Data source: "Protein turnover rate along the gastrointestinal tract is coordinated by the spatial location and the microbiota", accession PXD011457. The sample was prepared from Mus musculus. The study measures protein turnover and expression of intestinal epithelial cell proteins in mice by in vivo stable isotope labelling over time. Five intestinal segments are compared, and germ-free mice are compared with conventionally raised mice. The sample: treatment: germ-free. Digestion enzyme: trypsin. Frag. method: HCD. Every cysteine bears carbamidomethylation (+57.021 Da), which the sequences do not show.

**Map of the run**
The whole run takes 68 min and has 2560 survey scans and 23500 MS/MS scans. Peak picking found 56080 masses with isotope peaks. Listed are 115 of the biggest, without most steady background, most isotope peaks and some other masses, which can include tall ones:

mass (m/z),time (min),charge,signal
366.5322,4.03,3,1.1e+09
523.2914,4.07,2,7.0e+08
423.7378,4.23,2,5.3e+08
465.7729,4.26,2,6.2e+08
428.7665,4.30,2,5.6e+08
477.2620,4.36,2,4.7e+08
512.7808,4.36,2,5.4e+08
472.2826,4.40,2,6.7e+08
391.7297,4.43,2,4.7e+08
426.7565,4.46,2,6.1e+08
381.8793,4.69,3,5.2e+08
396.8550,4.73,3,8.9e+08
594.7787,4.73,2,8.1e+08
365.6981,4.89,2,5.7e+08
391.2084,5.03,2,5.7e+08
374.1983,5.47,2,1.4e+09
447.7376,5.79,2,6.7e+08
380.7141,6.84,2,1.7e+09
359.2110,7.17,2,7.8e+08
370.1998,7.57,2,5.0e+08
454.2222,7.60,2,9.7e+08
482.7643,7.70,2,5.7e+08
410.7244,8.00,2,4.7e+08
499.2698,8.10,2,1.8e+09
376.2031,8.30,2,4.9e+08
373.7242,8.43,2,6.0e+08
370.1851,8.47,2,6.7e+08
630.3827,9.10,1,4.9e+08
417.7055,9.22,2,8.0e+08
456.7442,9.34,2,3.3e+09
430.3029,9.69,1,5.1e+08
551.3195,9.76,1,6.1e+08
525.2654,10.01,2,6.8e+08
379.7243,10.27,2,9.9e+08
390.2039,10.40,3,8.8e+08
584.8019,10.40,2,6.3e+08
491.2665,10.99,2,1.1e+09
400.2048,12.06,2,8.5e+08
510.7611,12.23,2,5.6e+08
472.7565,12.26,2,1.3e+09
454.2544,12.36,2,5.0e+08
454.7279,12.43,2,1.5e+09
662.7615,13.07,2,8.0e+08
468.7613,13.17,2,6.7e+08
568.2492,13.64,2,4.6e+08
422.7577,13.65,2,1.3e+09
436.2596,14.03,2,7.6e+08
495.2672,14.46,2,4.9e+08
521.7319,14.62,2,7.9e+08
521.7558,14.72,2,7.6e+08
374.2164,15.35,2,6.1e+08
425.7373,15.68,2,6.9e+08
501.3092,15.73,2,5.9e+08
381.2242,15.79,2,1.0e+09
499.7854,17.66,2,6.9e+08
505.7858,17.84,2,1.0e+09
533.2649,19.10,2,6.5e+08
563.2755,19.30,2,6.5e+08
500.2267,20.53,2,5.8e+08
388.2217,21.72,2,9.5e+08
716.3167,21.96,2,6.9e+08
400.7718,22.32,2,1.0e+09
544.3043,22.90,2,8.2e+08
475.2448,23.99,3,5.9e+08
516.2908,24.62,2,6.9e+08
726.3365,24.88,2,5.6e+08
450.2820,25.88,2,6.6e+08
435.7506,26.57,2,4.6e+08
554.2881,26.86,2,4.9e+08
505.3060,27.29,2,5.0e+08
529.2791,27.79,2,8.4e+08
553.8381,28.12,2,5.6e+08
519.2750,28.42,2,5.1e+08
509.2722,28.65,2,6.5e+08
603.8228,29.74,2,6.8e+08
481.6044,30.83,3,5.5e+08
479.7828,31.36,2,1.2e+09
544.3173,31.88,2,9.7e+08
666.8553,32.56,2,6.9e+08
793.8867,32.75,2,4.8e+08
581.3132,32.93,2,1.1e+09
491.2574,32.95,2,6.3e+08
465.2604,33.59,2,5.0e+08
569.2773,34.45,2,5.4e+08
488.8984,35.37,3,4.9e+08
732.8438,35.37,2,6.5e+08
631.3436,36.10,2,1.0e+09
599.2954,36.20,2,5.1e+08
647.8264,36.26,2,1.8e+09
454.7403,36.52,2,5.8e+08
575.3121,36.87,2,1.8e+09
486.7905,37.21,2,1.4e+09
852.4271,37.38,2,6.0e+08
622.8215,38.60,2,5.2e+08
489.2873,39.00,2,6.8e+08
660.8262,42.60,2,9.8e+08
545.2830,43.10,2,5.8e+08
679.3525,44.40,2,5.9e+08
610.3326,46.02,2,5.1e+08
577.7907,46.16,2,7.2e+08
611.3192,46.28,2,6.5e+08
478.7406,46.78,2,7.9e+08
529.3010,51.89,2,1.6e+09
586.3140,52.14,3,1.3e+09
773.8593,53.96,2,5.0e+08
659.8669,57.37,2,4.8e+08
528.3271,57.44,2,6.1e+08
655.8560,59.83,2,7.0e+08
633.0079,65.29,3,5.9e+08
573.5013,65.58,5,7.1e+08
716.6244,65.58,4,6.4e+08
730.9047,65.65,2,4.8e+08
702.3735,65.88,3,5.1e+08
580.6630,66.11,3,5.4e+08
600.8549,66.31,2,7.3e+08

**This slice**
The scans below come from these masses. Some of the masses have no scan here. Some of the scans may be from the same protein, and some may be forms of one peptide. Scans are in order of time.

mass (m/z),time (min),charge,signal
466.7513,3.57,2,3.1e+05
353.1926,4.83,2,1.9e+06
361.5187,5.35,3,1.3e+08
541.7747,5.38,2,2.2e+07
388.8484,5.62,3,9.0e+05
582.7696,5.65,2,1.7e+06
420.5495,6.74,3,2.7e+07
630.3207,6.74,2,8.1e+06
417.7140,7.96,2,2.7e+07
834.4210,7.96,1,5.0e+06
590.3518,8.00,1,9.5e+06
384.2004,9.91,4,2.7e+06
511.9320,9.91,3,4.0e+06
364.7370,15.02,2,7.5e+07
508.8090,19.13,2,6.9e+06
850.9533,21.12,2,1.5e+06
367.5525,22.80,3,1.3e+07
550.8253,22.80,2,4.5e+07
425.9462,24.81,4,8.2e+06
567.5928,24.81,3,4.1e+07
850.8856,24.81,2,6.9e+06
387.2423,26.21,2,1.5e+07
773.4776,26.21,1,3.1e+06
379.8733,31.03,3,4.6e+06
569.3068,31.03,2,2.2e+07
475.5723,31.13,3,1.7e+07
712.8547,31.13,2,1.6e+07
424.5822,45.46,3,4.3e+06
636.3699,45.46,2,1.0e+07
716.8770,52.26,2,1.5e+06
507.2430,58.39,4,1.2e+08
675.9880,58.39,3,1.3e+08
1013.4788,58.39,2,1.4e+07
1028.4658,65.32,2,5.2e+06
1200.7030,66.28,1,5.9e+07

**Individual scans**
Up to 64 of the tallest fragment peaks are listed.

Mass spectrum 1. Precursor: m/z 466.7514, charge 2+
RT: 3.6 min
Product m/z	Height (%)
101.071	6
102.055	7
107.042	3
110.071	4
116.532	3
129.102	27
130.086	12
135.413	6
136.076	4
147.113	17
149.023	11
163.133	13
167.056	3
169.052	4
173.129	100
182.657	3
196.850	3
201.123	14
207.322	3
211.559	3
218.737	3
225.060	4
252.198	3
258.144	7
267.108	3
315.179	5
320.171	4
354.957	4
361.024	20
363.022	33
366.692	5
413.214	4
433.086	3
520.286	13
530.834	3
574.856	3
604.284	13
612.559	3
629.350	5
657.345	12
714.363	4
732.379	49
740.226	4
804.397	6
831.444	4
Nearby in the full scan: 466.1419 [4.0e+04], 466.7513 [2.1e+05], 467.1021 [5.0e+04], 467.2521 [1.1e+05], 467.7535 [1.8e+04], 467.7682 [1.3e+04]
Peptide candidates:
#1 TVYRHEK | 99%
Source protein: Ras-related protein Rab-3B (Rab3b, Q9CZT8)
What each peak is: imm(E) (102.055) | imm(H) (110.071) | y1-H2O (129.102) | y1-NH3 (130.086) | imm(Y) (136.076) | y1 (147.113) | a2 (173.129) | b2 (201.123) | y2-H2O (258.144) | internal HE (267.108) | b5-H2O 2+ (320.171) | y5 2+ (366.692) | y3 (413.214) | b4 (520.286) | a5 (629.350) | b5 (657.345) | y5-H2O (714.363) | y5 (732.379) | y6 (831.444)

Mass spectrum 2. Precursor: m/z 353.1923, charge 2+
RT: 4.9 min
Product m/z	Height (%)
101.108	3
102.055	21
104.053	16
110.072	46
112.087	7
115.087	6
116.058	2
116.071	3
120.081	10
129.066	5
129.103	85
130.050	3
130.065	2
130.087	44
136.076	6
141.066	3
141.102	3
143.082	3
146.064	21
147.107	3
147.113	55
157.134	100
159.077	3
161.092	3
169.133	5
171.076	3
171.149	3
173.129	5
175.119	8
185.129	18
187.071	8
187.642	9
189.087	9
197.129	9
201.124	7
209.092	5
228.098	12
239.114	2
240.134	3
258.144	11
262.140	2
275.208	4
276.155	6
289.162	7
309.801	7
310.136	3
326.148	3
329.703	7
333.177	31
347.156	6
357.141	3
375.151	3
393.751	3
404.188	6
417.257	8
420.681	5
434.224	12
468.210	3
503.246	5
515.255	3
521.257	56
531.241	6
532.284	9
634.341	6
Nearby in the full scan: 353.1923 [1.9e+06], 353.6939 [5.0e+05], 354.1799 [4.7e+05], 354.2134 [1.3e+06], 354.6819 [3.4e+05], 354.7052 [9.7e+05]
Peptide candidates:
#1 ALSTGEK | 98%
Source protein: Peptidyl-prolyl cis-trans isomerase A (Ppia, P17742)
What each peak is: imm(K) (101.108) | imm(E) (102.055) | y1-H2O (129.103) | y1-NH3 (130.087) | internal TG-H2O (141.066) | y1 (147.113) | a2 (157.134) | internal TG (159.077) | internal ST-CO (161.092) | internal ST-H2O (171.076) | internal LS-CO (173.129) | b2 (185.129) | internal GE (187.071) | internal ST (189.087) | internal LS (201.124) | y2-H2O (258.144) | y2 (276.155) | y3 (333.177) | internal STGE (375.151) | y4 (434.224) | y5-H2O (503.246) | y5 (521.257) | y6 (634.341)

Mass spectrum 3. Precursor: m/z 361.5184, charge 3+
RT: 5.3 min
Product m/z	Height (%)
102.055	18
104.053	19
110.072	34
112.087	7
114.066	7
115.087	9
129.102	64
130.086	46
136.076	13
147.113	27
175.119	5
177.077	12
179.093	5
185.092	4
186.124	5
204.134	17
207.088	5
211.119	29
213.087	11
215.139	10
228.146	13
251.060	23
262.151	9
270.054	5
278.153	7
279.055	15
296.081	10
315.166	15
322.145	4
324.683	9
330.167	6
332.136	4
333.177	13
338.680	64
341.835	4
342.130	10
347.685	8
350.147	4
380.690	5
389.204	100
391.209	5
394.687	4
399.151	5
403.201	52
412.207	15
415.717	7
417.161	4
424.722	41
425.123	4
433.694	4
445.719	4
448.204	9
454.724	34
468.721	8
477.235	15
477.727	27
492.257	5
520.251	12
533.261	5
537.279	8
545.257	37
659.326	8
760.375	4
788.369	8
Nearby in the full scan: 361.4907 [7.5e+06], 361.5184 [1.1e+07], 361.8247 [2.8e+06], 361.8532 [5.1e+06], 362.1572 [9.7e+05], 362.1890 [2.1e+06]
Peptide candidates:
#1 ARYEREMK | 99%
Source protein: High mobility group protein B1 (Hmgb1, P63158)
What each peak is: imm(E) (102.055) | imm(M) (104.053) | imm(R-NH3) (112.087) | y1-H2O (129.102) | y1-NH3 (130.086) | imm(Y) (136.076) | y1 (147.113) | b2-NH3 (211.119) | b2 (228.146) | y2 (278.153) | b5-NH3 2+ (330.167) | b5 2+ (338.680) | b3 (391.209) | b6-NH3 2+ (394.687) | b6 2+ (403.201) | b7 2+ (468.721) | a4 (492.257) | b4 (520.251) | b5-NH3 (659.326) | b6-NH3 (788.369)

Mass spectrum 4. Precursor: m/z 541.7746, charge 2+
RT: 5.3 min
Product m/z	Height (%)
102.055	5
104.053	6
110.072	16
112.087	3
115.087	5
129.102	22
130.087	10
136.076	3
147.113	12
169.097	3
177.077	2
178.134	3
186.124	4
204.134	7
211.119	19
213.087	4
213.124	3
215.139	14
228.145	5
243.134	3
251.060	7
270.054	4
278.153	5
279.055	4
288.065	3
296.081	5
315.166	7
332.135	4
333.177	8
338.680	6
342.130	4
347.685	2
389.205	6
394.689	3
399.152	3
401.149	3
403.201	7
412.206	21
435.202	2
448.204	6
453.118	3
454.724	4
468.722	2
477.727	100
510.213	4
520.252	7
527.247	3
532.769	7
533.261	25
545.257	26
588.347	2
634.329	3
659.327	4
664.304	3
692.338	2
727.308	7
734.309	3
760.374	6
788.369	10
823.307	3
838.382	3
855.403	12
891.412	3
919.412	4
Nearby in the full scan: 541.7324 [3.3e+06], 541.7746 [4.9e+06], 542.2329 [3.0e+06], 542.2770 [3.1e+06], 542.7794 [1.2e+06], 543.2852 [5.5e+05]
The same neutral mass as scan 3, in a different charge state and at about the same time. The peaks in common include that scan's b2, b4, b5 2+, b6 2+, b7 2+, y1 and y2.
Peptide candidates:
#1 ARYEREMK | 99%
Source protein: High mobility group protein B1 (Hmgb1, P63158)
What each peak is: imm(E) (102.055) | imm(M) (104.053) | imm(R-NH3) (112.087) | y1-H2O (129.102) | y1-NH3 (130.087) | imm(Y) (136.076) | y1 (147.113) | b2-NH3 (211.119) | b2 (228.145) | y2 (278.153) | b5 2+ (338.680) | b6-NH3 2+ (394.689) | b6 2+ (403.201) | b7 2+ (468.722) | b4 (520.252) | p-H2O 2+ (532.769) | p-NH3 2+ (533.261) | b5-NH3 (659.327) | y5 (692.338) | b6-NH3 (788.369) | y6-NH3 (838.382) | y6 (855.403) | b7-NH3 (919.412)

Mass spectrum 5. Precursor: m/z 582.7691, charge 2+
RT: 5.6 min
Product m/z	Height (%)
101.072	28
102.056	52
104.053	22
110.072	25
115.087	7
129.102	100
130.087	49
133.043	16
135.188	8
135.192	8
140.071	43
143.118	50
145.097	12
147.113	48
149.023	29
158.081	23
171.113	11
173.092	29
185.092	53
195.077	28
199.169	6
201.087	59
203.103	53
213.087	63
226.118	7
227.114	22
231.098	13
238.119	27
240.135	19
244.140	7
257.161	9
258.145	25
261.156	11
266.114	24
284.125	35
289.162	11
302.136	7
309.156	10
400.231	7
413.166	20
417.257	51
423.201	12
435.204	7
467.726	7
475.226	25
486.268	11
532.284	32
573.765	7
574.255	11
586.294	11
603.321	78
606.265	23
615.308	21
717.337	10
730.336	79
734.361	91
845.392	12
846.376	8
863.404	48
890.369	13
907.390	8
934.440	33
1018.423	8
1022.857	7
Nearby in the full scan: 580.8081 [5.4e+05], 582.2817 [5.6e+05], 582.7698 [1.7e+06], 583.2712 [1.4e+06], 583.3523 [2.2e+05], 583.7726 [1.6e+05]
Peptide candidates:
#1 ETAEMADRNK | 99%
Source protein: Ras association (RalGDS/AF-6) and pleckstrin homology domains 1 (Raph1, F2Z3U3)
What each peak is: a1 (102.056) | imm(M) (104.053) | y1-H2O (129.102) | y1-NH3 (130.087) | internal TA-CO (145.097) | y1 (147.113) | internal TA (173.092) | internal AE (201.087) | a2 (203.103) | b2-H2O (213.087) | b2 (231.098) | y2 (261.156) | b3-H2O (284.125) | b3 (302.136) | y3-NH3 (400.231) | b4-H2O (413.166) | y3 (417.257) | y7-H2O 2+ (423.201) | y8 2+ (467.726) | y4 (532.284) | p-H2O 2+ (573.765) | p-NH3 2+ (574.255) | y5-NH3 (586.294) | y5 (603.321) | y6-NH3 (717.337) | y6 (734.361) | y7-H2O (845.392) | y7-NH3 (846.376) | y7 (863.404) | y8 (934.440) | b9 (1018.423)

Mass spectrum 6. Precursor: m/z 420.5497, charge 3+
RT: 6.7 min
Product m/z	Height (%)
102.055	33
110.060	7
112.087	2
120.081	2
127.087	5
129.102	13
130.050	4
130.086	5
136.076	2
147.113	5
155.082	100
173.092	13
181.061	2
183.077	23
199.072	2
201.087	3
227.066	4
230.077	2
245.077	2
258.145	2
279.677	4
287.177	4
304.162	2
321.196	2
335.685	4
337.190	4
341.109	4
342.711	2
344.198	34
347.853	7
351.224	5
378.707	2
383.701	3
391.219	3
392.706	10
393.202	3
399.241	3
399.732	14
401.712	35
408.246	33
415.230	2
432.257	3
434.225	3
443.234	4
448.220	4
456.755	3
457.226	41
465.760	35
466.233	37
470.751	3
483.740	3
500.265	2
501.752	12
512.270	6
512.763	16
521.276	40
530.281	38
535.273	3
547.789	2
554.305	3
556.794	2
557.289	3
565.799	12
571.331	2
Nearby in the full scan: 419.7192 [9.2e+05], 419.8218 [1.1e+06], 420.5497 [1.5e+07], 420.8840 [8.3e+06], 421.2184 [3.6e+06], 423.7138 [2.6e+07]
Peptide candidates:
#1 EAEDNLRREK | 99%
Source protein: Asparagine--tRNA ligase, cytoplasmic (Nars1, Q8BP47)
What each peak is: a1 (102.055) | imm(R-NH3) (112.087) | y1-H2O (129.102) | y1-NH3 (130.086) | y1 (147.113) | a2 (173.092) | b2-H2O (183.077) | b2 (201.087) | internal ED-H2O (227.066) | internal DN (230.077) | internal ED (245.077) | y2-H2O (258.145) | y5-NH3 2+ (342.711) | y5 2+ (351.224) | y6-H2O 2+ (399.241) | y6-NH3 2+ (399.732) | y6 2+ (408.246) | y3-NH3 (415.230) | y3 (432.257) | y7-H2O 2+ (456.755) | y7 2+ (465.760) | b8-H2O 2+ (483.740) | y8-H2O 2+ (521.276) | y8 2+ (530.281) | y9-H2O 2+ (556.794) | y9-NH3 2+ (557.289) | y9 2+ (565.799) | y4-NH3 (571.331)

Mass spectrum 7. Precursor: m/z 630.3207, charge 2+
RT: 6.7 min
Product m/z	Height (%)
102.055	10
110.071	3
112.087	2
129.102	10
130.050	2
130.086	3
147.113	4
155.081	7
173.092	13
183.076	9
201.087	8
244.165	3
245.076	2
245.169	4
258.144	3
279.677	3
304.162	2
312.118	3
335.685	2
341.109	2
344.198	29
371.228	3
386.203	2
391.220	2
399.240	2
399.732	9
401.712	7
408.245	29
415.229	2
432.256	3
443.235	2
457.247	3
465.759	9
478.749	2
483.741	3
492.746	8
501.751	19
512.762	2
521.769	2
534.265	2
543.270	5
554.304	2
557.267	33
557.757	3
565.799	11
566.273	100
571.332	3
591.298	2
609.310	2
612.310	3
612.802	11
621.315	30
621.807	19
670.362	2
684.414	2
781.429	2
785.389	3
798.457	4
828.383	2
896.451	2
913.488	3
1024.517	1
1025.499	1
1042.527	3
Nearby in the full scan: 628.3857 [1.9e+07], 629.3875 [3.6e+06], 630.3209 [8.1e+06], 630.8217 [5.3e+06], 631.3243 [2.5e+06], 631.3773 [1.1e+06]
The same neutral mass as scan 6, at another charge and at about the same time. Shared peaks include that scan's b2, y1, y3, y6 2+, y7 2+ and y9 2+.
Peptide candidates:
#1 EAEDNLRREK | 99%
Source protein: Asparagine--tRNA ligase, cytoplasmic (Nars1, Q8BP47)
What each peak is: a1 (102.055) | imm(R-NH3) (112.087) | y1-H2O (129.102) | y1-NH3 (130.086) | y1 (147.113) | a2 (173.092) | b2-H2O (183.076) | b2 (201.087) | internal ED (245.076) | y2-H2O (258.144) | b3-H2O (312.118) | y6-H2O 2+ (399.240) | y6-NH3 2+ (399.732) | y6 2+ (408.245) | y3-NH3 (415.229) | y3 (432.256) | y7-NH3 2+ (457.247) | y7 2+ (465.759) | b8-H2O 2+ (483.741) | b8 2+ (492.746) | y8-NH3 2+ (521.769) | b9 2+ (557.267) | y9 2+ (565.799) | y4-NH3 (571.332) | p-H2O 2+ (621.315) | p-NH3 2+ (621.807) | y5-NH3 (684.414) | y6-NH3 (798.457) | b7 (828.383) | y7-NH3 (913.488) | y8-NH3 (1042.527)

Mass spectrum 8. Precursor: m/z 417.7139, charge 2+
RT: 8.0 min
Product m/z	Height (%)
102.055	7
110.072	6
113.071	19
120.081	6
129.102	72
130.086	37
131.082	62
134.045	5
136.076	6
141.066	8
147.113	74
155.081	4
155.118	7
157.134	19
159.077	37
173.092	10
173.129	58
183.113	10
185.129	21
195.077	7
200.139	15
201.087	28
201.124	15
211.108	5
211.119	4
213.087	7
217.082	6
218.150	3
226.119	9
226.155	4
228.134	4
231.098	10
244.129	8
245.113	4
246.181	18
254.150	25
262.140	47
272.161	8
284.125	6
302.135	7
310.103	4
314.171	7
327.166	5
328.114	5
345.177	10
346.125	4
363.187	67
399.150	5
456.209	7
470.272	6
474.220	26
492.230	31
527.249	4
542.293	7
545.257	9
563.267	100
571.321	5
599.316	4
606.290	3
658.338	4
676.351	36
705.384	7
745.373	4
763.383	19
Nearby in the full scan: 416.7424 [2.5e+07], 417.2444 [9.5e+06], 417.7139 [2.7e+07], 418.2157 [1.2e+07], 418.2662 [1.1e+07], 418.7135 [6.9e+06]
Peptide candidates:
#1 ASLAETDK | 99%
Source protein: V-type proton ATPase catalytic subunit A (Atp6v1a, P50516)
What each peak is: imm(E) (102.055) | y1-H2O (129.102) | y1-NH3 (130.086) | a2 (131.082) | b2-H2O (141.066) | y1 (147.113) | internal LA-CO (157.134) | b2 (159.077) | internal AE-CO (173.092) | internal SL-CO (173.129) | internal SL-H2O (183.113) | internal LA (185.129) | internal AE (201.087) | internal SL (201.124) | internal ET-H2O (213.087) | internal TD (217.082) | internal ET (231.098) | y2-H2O (244.129) | y2-NH3 (245.113) | b3-H2O (254.150) | y2 (262.140) | b3 (272.161) | internal AET-H2O (284.125) | internal AET (302.135) | internal LAE (314.171) | internal ETD-H2O (328.114) | y3-H2O (345.177) | internal ETD (346.125) | y3 (363.187) | y4-H2O (474.220) | y4 (492.230) | y5-H2O (545.257) | y5 (563.267) | y6-H2O (658.338) | y6 (676.351) | y7-H2O (745.373) | y7 (763.383)

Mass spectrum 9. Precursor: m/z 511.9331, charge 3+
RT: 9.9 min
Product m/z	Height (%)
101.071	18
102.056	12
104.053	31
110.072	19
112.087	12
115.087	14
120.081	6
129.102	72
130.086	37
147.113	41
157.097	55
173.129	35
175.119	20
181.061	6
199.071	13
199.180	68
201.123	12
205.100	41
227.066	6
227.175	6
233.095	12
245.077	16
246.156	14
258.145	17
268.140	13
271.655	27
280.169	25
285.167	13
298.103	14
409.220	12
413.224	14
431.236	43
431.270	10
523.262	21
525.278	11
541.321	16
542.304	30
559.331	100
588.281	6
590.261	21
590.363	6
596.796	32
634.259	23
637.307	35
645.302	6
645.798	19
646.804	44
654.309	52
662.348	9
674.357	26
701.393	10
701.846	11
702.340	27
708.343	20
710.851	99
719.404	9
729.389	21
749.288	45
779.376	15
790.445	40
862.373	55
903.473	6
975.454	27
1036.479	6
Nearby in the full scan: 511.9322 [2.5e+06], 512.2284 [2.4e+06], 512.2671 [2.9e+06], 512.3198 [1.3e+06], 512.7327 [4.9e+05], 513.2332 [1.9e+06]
Peptide candidates:
#1 IIDRSGSMDQRQK | 99%
Source protein: 1-phosphatidylinositol 4,5-bisphosphate phosphodiesterase delta-1 (Plcd1, Q8R3B1)
What each peak is: imm(Q) (101.071) | imm(M) (104.053) | imm(R-NH3) (112.087) | y1-H2O (129.102) | y1-NH3 (130.086) | y1 (147.113) | a2 (199.180) | b2 (227.175) | y2-NH3 (258.145) | y4-NH3 2+ (271.655) | y4 2+ (280.169) | internal QR (285.167) | internal QRQ (413.224) | y3 (431.270) | y4-H2O (541.321) | y4-NH3 (542.304) | y4 (559.331) | y10-NH3 2+ (588.281) | y10 2+ (596.796) | y11-H2O 2+ (645.302) | y11-NH3 2+ (645.798) | y11 2+ (654.309) | y5 (674.357) | a7 (701.393) | y12-H2O 2+ (701.846) | y12-NH3 2+ (702.340) | y12 2+ (710.851) | b7 (729.389) | b9 (975.454) | y9 (1036.479)

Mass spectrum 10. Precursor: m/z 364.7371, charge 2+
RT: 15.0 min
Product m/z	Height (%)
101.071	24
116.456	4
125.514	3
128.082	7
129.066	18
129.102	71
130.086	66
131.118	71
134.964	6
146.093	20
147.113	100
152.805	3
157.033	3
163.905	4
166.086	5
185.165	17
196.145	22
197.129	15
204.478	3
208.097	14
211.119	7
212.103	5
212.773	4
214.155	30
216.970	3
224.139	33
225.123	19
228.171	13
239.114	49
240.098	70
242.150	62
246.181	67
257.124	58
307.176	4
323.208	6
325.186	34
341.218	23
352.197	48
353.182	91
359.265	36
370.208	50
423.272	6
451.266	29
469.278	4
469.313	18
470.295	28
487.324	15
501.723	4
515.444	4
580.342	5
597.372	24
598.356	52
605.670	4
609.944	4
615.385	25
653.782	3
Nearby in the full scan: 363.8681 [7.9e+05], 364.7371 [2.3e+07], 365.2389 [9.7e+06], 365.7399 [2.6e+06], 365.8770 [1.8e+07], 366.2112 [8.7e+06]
Peptide candidates: unidentified

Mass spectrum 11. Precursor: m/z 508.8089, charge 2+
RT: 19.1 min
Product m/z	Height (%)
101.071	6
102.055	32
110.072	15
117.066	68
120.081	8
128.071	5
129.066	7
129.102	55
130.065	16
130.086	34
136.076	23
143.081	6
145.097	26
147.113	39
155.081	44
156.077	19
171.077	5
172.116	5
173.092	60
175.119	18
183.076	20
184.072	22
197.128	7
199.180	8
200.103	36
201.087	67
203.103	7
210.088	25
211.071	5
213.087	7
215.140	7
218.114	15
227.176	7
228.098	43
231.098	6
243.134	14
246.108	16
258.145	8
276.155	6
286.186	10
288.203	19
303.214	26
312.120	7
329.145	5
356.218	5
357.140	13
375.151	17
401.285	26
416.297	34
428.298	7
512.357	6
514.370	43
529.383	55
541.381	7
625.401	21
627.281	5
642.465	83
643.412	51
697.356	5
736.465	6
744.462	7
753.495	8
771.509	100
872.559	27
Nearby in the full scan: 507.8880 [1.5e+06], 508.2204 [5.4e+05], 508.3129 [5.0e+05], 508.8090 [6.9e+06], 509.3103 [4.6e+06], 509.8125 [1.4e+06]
Peptide candidates:
#1 DTASLLKIR | 80%
#2 EKTELLRK | 10%
Source protein: Ankyrin repeat domain-containing protein 26 (Ankrd26, Q811D2), if the peptide is right
What each peak is, taking the likeliest candidate: y1 (175.119) | y2 (288.203) | b4-H2O (357.140) | b4 (375.151) | y3 (416.297) | y4-NH3 (512.357) | y4 (529.383) | y5 (642.465)

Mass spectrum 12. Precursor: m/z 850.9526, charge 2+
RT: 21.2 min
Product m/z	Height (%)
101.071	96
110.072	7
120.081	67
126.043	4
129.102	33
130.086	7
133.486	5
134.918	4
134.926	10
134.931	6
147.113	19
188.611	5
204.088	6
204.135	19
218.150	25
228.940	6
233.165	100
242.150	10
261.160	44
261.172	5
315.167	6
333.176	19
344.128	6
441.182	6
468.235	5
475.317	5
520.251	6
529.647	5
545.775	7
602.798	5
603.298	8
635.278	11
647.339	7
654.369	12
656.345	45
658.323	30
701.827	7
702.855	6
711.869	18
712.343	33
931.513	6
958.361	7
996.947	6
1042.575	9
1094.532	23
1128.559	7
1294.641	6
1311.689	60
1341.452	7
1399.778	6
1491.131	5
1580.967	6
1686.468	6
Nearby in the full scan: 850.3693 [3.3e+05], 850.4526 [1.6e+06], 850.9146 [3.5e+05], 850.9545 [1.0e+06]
Peptide candidates:
#1 FLQPGSQRKPPMDAK via the M+1 peak | 90%
Source protein: Glutathione S-transferase A1 (Gsta1, P13745)
What each peak is: imm(Q) (101.071) | imm(F) (120.081) | y1-H2O (129.102) | y1-NH3 (130.086) | y1 (147.113) | y2 (218.150) | a2 (233.165) | internal LQ (242.150) | b2 (261.160) | y3-H2O (315.167) | y3 (333.176) | internal PMD (344.128) | internal PPMD (441.182) | y12-H2O 2+ (647.339) | internal PGSQRK (654.369) | y12 2+ (656.345) | y6 (658.323) | y13-NH3 2+ (711.869) | b9 (1042.575) | y12 (1311.689)

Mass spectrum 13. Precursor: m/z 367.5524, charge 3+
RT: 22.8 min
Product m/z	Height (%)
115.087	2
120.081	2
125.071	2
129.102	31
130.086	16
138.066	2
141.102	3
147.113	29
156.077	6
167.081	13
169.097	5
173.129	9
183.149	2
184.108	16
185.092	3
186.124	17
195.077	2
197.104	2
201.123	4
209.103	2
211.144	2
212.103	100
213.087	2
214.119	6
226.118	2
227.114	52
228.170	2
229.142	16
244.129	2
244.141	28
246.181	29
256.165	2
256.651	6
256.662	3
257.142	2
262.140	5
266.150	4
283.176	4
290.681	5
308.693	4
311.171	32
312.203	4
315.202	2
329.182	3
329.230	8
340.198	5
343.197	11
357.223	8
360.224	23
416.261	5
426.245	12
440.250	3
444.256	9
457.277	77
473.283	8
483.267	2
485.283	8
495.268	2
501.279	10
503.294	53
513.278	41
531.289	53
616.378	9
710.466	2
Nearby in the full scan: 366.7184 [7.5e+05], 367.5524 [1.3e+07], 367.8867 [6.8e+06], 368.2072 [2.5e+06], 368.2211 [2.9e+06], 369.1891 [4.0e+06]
Peptide candidates:
#1 SRISSLPNVK | 99%
Source protein: Glutathione S-transferase A1 (Gsta1, P13745) (or a close relative)
What each peak is: y1-H2O (129.102) | y1-NH3 (130.086) | y1 (147.113) | internal IS-CO (173.129) | internal LP-CO (183.149) | internal PN-CO (184.108) | internal IS (201.123) | internal LP (211.144) | internal PN (212.103) | b4-NH3 2+ (214.119) | b2-NH3 (227.114) | y2-H2O (228.170) | y4 2+ (229.142) | b2 (244.141) | y2 (246.181) | b5-H2O 2+ (257.142) | b5 2+ (266.150) | internal PNV (311.171) | a3 (329.230) | b3-NH3 (340.198) | y3-NH3 (343.197) | b3 (357.223) | y3 (360.224) | a4 (416.261) | b4-H2O (426.245) | y4-NH3 (440.250) | b4 (444.256) | y4 (457.277) | a5 (503.294) | b5-H2O (513.278) | b5 (531.289)

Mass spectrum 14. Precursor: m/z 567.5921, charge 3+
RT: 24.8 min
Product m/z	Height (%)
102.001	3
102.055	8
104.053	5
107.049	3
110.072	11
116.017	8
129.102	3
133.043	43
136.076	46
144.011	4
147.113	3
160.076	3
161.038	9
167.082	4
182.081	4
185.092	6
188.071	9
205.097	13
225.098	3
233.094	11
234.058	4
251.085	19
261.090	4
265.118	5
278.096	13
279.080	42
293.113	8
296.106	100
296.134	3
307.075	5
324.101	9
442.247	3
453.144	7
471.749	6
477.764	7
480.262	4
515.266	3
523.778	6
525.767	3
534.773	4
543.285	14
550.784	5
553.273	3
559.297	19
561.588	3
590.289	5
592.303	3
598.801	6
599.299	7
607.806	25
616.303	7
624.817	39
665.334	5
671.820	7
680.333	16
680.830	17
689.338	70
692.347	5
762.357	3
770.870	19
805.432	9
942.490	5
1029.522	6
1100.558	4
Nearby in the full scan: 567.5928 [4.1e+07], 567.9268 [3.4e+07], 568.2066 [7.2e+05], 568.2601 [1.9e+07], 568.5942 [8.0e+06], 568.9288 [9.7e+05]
Peptide candidates:
#1 CYEMASHLRRSQY | 99%
Source protein: Profilin-1 (Pfn1, P62962)
What each peak is: imm(E) (102.055) | imm(M) (104.053) | imm(H) (110.072) | a1 (133.043) | imm(Y) (136.076) | y1 (182.081) | internal SH (225.098) | internal EM-CO (233.094) | internal EM (261.090) | y2-NH3 (293.113) | a2 (296.106) | internal ASH (296.134) | b2 (324.101) | b3 (453.144) | y7-NH3 2+ (471.749) | y7 2+ (480.262) | y8-NH3 2+ (515.266) | y8 2+ (523.778) | y9-NH3 2+ (550.784) | y4 (553.273) | y9 2+ (559.297) | p-H2O 3+ (561.588) | y10-NH3 2+ (616.303) | y10 2+ (624.817) | y11-H2O 2+ (680.333) | y11-NH3 2+ (680.830) | y11 2+ (689.338) | y5-NH3 (692.347) | y12-NH3 2+ (762.357) | y12 2+ (770.870) | y6-NH3 (805.432) | y7-NH3 (942.490) | y8-NH3 (1029.522) | y9-NH3 (1100.558)

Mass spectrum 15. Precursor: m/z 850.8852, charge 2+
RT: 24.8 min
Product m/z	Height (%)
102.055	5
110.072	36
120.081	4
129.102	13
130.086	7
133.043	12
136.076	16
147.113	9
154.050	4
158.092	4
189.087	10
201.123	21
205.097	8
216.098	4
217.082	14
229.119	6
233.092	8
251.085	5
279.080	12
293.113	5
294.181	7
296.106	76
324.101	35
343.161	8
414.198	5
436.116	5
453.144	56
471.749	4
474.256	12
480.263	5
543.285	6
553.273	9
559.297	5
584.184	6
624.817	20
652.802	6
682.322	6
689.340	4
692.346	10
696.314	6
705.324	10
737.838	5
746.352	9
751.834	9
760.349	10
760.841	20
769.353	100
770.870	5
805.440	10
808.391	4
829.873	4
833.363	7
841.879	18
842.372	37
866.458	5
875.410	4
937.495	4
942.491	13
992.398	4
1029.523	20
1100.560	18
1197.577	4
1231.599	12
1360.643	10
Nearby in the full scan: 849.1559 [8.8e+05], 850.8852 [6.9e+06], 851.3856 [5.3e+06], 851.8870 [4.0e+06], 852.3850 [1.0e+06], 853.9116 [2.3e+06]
The same neutral mass as scan 14, in a different charge state and at about the same time. The peaks in common include scan 14's b2, b3, y4, y7 2+, y9 2+, y10 2+, y11 2+ and y12 2+.
Peptide candidates:
#1 CYEMASHLRRSQY | 99%
Source protein: Profilin-1 (Pfn1, P62962)
What each peak is: imm(E) (102.055) | imm(H) (110.072) | a1 (133.043) | imm(Y) (136.076) | internal SQ (216.098) | y2-NH3 (293.113) | a2 (296.106) | b2 (324.101) | b3 (453.144) | y7-NH3 2+ (471.749) | y7 2+ (480.263) | y4 (553.273) | y9 2+ (559.297) | b4 (584.184) | y10 2+ (624.817) | b10 2+ (652.802) | y11 2+ (689.340) | y5-NH3 (692.346) | b11 2+ (696.314) | b12-NH3 2+ (751.834) | b12 2+ (760.349) | y12 2+ (770.870) | p-H2O 2+ (841.879) | p-NH3 2+ (842.372) | y7-NH3 (942.491) | b8 (992.398) | y8-NH3 (1029.523) | y9-NH3 (1100.560) | y10-NH3 (1231.599) | y11-NH3 (1360.643)

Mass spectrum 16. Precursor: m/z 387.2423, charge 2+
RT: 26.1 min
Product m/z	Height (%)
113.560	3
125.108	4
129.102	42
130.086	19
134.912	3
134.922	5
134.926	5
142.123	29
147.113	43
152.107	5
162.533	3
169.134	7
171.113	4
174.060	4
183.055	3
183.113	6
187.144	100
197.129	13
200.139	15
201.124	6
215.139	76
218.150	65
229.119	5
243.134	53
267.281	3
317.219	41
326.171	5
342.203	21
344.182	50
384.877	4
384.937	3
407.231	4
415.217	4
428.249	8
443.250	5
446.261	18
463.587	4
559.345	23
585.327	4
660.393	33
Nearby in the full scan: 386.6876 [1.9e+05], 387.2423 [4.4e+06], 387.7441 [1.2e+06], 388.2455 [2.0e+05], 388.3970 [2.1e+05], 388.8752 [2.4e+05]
Peptide candidates:
#1 ITLEVAK | 95%
Source protein: V-type proton ATPase catalytic subunit A (Atp6v1a, P50516)
What each peak is: y1-H2O (129.102) | y1-NH3 (130.086) | y1 (147.113) | internal VA (171.113) | a2 (187.144) | b2-H2O (197.129) | y2-H2O (200.139) | y2-NH3 (201.124) | b2 (215.139) | y2 (218.150) | internal EV (229.119) | internal LE (243.134) | y3 (317.219) | internal TLE-H2O (326.171) | internal LEV (342.203) | internal TLE (344.182) | y4-H2O (428.249) | internal TLEV (443.250) | y4 (446.261) | y5 (559.345) | y6 (660.393)

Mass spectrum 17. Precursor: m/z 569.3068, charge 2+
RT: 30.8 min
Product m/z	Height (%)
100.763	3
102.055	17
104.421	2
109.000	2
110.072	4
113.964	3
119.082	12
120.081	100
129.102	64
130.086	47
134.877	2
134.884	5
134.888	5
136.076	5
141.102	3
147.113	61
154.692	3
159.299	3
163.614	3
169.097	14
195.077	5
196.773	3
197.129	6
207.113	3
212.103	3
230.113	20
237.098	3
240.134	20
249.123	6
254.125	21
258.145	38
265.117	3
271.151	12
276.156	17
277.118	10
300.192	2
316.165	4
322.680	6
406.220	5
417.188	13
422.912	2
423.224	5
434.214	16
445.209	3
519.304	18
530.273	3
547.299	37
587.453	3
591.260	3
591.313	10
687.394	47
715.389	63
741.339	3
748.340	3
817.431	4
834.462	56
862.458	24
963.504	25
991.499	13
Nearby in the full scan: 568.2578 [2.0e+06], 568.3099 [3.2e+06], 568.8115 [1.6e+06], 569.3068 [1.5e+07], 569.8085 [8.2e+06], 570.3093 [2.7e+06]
Peptide candidates:
#1 NRYLPAFEK | 99%
Source protein: Glutathione S-transferase A1 (Gsta1, P13745) (or a close relative)
What each peak is: imm(E) (102.055) | imm(F) (120.081) | y1-H2O (129.102) | y1-NH3 (130.086) | imm(Y) (136.076) | internal PA-CO (141.102) | y1 (147.113) | internal PA (169.097) | internal FE-CO (249.123) | b2-NH3 (254.125) | y2-H2O (258.145) | b2 (271.151) | y2 (276.156) | internal FE (277.118) | internal PAF (316.165) | b5 2+ (322.680) | a3 (406.220) | b3-NH3 (417.188) | y3 (423.224) | b3 (434.214) | internal PAFE (445.209) | a4 (519.304) | b4-NH3 (530.273) | b4 (547.299) | y5 (591.313) | a6 (687.394) | b6 (715.389) | a7 (834.462) | b7 (862.458) | a8 (963.504) | b8 (991.499)

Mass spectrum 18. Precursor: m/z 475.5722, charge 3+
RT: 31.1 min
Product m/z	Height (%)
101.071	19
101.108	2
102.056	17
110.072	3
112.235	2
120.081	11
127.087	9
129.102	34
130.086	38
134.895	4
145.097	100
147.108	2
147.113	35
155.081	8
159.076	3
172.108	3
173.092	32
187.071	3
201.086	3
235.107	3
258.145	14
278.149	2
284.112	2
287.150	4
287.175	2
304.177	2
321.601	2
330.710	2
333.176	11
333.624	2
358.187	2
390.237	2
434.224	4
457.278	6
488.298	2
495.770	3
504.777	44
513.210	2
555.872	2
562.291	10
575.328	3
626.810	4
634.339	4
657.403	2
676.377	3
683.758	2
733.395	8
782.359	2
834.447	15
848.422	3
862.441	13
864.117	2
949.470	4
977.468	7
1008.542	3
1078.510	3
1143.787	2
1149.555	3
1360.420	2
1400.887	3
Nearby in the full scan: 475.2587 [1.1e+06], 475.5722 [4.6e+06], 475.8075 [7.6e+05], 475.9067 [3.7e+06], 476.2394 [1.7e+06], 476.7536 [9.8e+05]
Compared with scan 2, this peptide measures about 719.32 Da heavier. Recurring here: that scan's y1, y3, y4 and y6.
Peptide candidates:
#1 TAEN(+0.98)FRALSTGEK | 99%
Source protein: Peptidyl-prolyl cis-trans isomerase A (Ppia, P17742)
What each peak is: imm(K) (101.108) | imm(E) (102.056) | imm(F) (120.081) | y1-H2O (129.102) | y1-NH3 (130.086) | a2 (145.097) | y1 (147.113) | b2-H2O (155.081) | internal TG (159.076) | b2 (173.092) | internal GE (187.071) | internal AE (201.086) | y2-H2O (258.145) | internal FR (304.177) | y3 (333.176) | y4 (434.224) | internal FRAL (488.298) | y9-H2O 2+ (495.770) | y9 2+ (504.777) | y10 2+ (562.291) | y11 2+ (626.810) | y6 (634.339) | y9 (1008.542) | b11 (1149.555)

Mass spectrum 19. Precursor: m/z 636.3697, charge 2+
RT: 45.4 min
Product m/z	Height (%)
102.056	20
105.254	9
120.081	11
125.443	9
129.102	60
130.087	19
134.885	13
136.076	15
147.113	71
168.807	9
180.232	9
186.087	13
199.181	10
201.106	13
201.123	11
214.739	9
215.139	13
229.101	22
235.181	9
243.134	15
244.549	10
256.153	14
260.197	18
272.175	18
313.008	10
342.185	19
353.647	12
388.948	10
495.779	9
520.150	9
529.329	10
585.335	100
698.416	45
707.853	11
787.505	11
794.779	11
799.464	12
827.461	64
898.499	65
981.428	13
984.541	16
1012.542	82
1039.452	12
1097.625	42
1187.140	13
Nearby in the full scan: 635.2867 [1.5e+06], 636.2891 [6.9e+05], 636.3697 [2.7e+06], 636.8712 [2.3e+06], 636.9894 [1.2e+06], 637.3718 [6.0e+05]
Peptide candidates:
#1 RSLLDLEANIK | 99%
Source protein: 2-Hydroxyacid oxidase 2 (Hao2, Q9NYQ2)
What each peak is: imm(E) (102.056) | y1-H2O (129.102) | y1-NH3 (130.087) | y1 (147.113) | internal AN (186.087) | internal SL (201.123) | internal LE-CO (215.139) | internal LE (243.134) | y2 (260.197) | b5 (585.335) | b6 (698.416) | a7 (799.464) | b7 (827.461) | b8 (898.499) | a9 (984.541) | b9 (1012.542) | y10-H2O (1097.625)

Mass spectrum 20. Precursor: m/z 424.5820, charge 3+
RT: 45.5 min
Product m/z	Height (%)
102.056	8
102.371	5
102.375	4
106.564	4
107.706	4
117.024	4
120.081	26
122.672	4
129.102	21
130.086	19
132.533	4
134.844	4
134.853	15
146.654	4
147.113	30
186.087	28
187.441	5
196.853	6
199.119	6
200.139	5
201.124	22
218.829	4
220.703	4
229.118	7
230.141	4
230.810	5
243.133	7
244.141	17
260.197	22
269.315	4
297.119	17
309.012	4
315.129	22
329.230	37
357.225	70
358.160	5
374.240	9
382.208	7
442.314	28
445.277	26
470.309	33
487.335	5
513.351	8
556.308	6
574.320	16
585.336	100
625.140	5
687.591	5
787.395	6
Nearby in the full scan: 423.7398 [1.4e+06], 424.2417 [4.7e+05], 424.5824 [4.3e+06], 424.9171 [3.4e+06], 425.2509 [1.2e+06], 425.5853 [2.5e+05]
The same neutral mass as scan 19, in a different charge state and at about the same time. Recurring here: scan 19's b5, y1 and y2.
Peptide candidates:
#1 RSLLDLEANIK | 99%
Source protein: 2-Hydroxyacid oxidase 2 (Hao2, Q9NYQ2)
What each peak is: imm(E) (102.056) | y1-H2O (129.102) | y1-NH3 (130.086) | y1 (147.113) | internal AN (186.087) | internal SL (201.124) | internal LD (229.118) | internal LE (243.133) | b2 (244.141) | y2 (260.197) | internal EAN-H2O (297.119) | internal EAN (315.129) | a3 (329.230) | b3 (357.225) | internal DLE (358.160) | y3 (374.240) | a4 (442.314) | y4 (445.277) | b4 (470.309) | y5-H2O (556.308) | y5 (574.320) | b5 (585.336)

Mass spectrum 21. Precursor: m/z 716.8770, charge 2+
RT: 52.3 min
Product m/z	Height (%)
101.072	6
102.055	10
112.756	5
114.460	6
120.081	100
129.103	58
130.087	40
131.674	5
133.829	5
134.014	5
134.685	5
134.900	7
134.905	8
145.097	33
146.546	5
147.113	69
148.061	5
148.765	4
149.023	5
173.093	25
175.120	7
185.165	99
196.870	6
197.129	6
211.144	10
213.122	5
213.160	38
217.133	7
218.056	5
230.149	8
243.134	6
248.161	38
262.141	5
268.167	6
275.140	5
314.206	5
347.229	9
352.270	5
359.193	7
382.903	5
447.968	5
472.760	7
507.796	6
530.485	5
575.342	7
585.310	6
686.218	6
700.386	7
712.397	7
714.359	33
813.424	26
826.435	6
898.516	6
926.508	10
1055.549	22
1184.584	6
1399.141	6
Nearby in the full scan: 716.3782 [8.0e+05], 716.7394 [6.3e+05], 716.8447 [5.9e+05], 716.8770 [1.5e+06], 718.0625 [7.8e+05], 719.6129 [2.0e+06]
Peptide candidates:
#1 REWLEVLEETK via the M+1 peak | 99%
Source protein: Exocyst complex component 8 (Exoc8, Q6PGF7)
What each peak is: imm(E) (102.055) | y1-H2O (129.103) | y1-NH3 (130.087) | y1 (147.113) | y2-H2O (230.149) | y2 (248.161) | y3-H2O (359.193) | b4 (585.310) | y6-H2O (700.386) | b5 (714.359) | b6 (813.424) | a7 (898.516) | b7 (926.508) | b8 (1055.549) | b9 (1184.584)

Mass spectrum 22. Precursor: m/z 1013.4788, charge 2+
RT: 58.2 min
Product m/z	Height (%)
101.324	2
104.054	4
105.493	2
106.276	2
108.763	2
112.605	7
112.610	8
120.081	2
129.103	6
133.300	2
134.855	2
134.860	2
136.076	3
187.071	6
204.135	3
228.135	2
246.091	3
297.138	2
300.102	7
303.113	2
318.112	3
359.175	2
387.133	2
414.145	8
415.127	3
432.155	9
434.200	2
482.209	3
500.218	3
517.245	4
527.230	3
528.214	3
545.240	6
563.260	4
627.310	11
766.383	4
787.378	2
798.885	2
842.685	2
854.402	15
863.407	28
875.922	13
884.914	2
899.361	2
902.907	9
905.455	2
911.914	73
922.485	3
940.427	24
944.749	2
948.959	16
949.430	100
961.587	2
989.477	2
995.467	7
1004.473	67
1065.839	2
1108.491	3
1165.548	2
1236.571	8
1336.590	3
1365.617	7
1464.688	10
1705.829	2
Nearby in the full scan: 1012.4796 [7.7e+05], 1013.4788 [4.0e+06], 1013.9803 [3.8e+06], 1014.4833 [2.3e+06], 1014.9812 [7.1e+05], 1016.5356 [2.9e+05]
Peptide candidates:
#1 EGMNIVEAMERFGSRN(+0.98)GK | 99%
Source protein: Peptidyl-prolyl cis-trans isomerase A (Ppia, P17742)
What each peak is: imm(M) (104.054) | imm(F) (120.081) | y1-H2O (129.103) | b2 (187.071) | y2 (204.135) | internal NI (228.135) | internal MN (246.091) | b3-H2O (300.102) | internal GMN (303.113) | b3 (318.112) | internal MNI (359.175) | b4-H2O (414.145) | b4-NH3 (415.127) | b4 (432.155) | a5 (517.245) | b5-H2O (527.230) | b5-NH3 (528.214) | b5 (545.240) | y11 2+ (627.310) | y7 (766.383) | b15 2+ (854.402) | b16-H2O 2+ (902.907) | y8-NH3 (905.455) | b16 2+ (911.914) | y8 (922.485) | b17 2+ (940.427) | y17 2+ (948.959) | p-H2O 2+ (1004.473) | y10-NH3 (1165.548) | y11-NH3 (1236.571) | y12-NH3 (1365.617)

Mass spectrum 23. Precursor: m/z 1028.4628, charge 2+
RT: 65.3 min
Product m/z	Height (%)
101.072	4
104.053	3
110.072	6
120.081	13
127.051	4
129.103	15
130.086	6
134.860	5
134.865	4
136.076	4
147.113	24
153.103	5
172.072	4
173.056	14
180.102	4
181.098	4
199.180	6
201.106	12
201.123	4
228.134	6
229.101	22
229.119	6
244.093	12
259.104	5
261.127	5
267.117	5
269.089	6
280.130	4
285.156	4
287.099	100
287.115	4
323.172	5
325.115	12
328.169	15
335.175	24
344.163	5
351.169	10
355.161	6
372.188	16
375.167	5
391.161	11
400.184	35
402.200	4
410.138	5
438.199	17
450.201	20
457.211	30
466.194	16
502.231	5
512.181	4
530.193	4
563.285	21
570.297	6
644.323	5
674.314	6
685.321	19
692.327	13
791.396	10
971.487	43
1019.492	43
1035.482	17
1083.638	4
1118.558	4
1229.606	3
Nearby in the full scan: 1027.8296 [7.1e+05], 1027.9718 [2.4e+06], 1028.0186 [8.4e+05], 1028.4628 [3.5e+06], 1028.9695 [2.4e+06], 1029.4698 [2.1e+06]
Peptide candidates: unknown

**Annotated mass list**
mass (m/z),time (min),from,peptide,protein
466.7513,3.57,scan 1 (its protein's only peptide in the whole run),TVYRHEK,Rab3b (rests on one peptide)
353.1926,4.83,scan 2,ALSTGEK,Ppia
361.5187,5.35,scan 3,ARYEREMK,Hmgb1
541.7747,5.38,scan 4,ARYEREMK,Hmgb1
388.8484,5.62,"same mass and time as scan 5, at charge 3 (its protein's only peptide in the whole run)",ETAEMADRNK,Raph1 (rests on one peptide)
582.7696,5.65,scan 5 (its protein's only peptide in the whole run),ETAEMADRNK,Raph1 (rests on one peptide)
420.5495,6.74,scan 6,EAEDNLRREK,Nars1
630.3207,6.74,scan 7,EAEDNLRREK,Nars1
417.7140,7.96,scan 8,ASLAETDK,Atp6v1a
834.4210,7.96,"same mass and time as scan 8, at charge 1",ASLAETDK,Atp6v1a
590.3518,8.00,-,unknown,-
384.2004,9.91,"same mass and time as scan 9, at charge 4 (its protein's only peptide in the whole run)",IIDRSGSMDQRQK,Plcd1 (rests on one peptide)
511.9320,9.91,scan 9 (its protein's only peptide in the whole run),IIDRSGSMDQRQK,Plcd1 (rests on one peptide)
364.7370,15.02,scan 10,unknown,-
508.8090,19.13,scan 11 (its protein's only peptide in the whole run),DTASLLKIR (uncertain),"Ankrd26, if the peptide is right (rests on one peptide)"
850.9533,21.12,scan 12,FLQPGSQRKPPMDAK via the M+1 peak,Gsta1
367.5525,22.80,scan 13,SRISSLPNVK,Gsta1 (or a close relative)
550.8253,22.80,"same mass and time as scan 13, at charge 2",SRISSLPNVK,Gsta1 (or a close relative)
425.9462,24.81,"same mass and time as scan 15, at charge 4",CYEMASHLRRSQY,Pfn1
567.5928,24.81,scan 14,CYEMASHLRRSQY,Pfn1
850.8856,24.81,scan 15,CYEMASHLRRSQY,Pfn1
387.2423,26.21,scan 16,ITLEVAK,Atp6v1a
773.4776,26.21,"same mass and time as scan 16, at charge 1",ITLEVAK,Atp6v1a
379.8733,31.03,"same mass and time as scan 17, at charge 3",NRYLPAFEK,Gsta1 (or a close relative)
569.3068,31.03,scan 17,NRYLPAFEK,Gsta1 (or a close relative)
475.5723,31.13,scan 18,TAEN(+0.98)FRALSTGEK,Ppia
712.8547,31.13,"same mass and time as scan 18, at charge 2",TAEN(+0.98)FRALSTGEK,Ppia
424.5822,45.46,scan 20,RSLLDLEANIK,Hao2
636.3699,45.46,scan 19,RSLLDLEANIK,Hao2
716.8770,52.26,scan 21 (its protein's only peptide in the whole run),REWLEVLEETK via the M+1 peak,Exoc8 (rests on one peptide)
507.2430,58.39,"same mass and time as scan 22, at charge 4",EGMNIVEAMERFGSRN(+0.98)GK,Ppia
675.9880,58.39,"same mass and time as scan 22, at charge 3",EGMNIVEAMERFGSRN(+0.98)GK,Ppia
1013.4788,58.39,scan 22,EGMNIVEAMERFGSRN(+0.98)GK,Ppia
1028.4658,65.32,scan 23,unknown,-
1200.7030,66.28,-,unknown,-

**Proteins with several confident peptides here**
- Scans 2, 18 and 22: 3 peptides of Peptidyl-prolyl cis-trans isomerase A (Ppia, P17742). These scans cover residues 32-44 and 134-151 of its 164 residues.
- Scans 8 and 16: 2 peptides of V-type proton ATPase catalytic subunit A (Atp6v1a, P50516). These scans cover residues 499-513 of its 617 residues.
- Scans 12, 13 and 17: 3 peptides of Glutathione S-transferase A1 (Gsta1, P13745). These scans cover residues 130-138, 186-195 and 197-211 of its 223 residues. 2 of the peptides could also come from a close relative.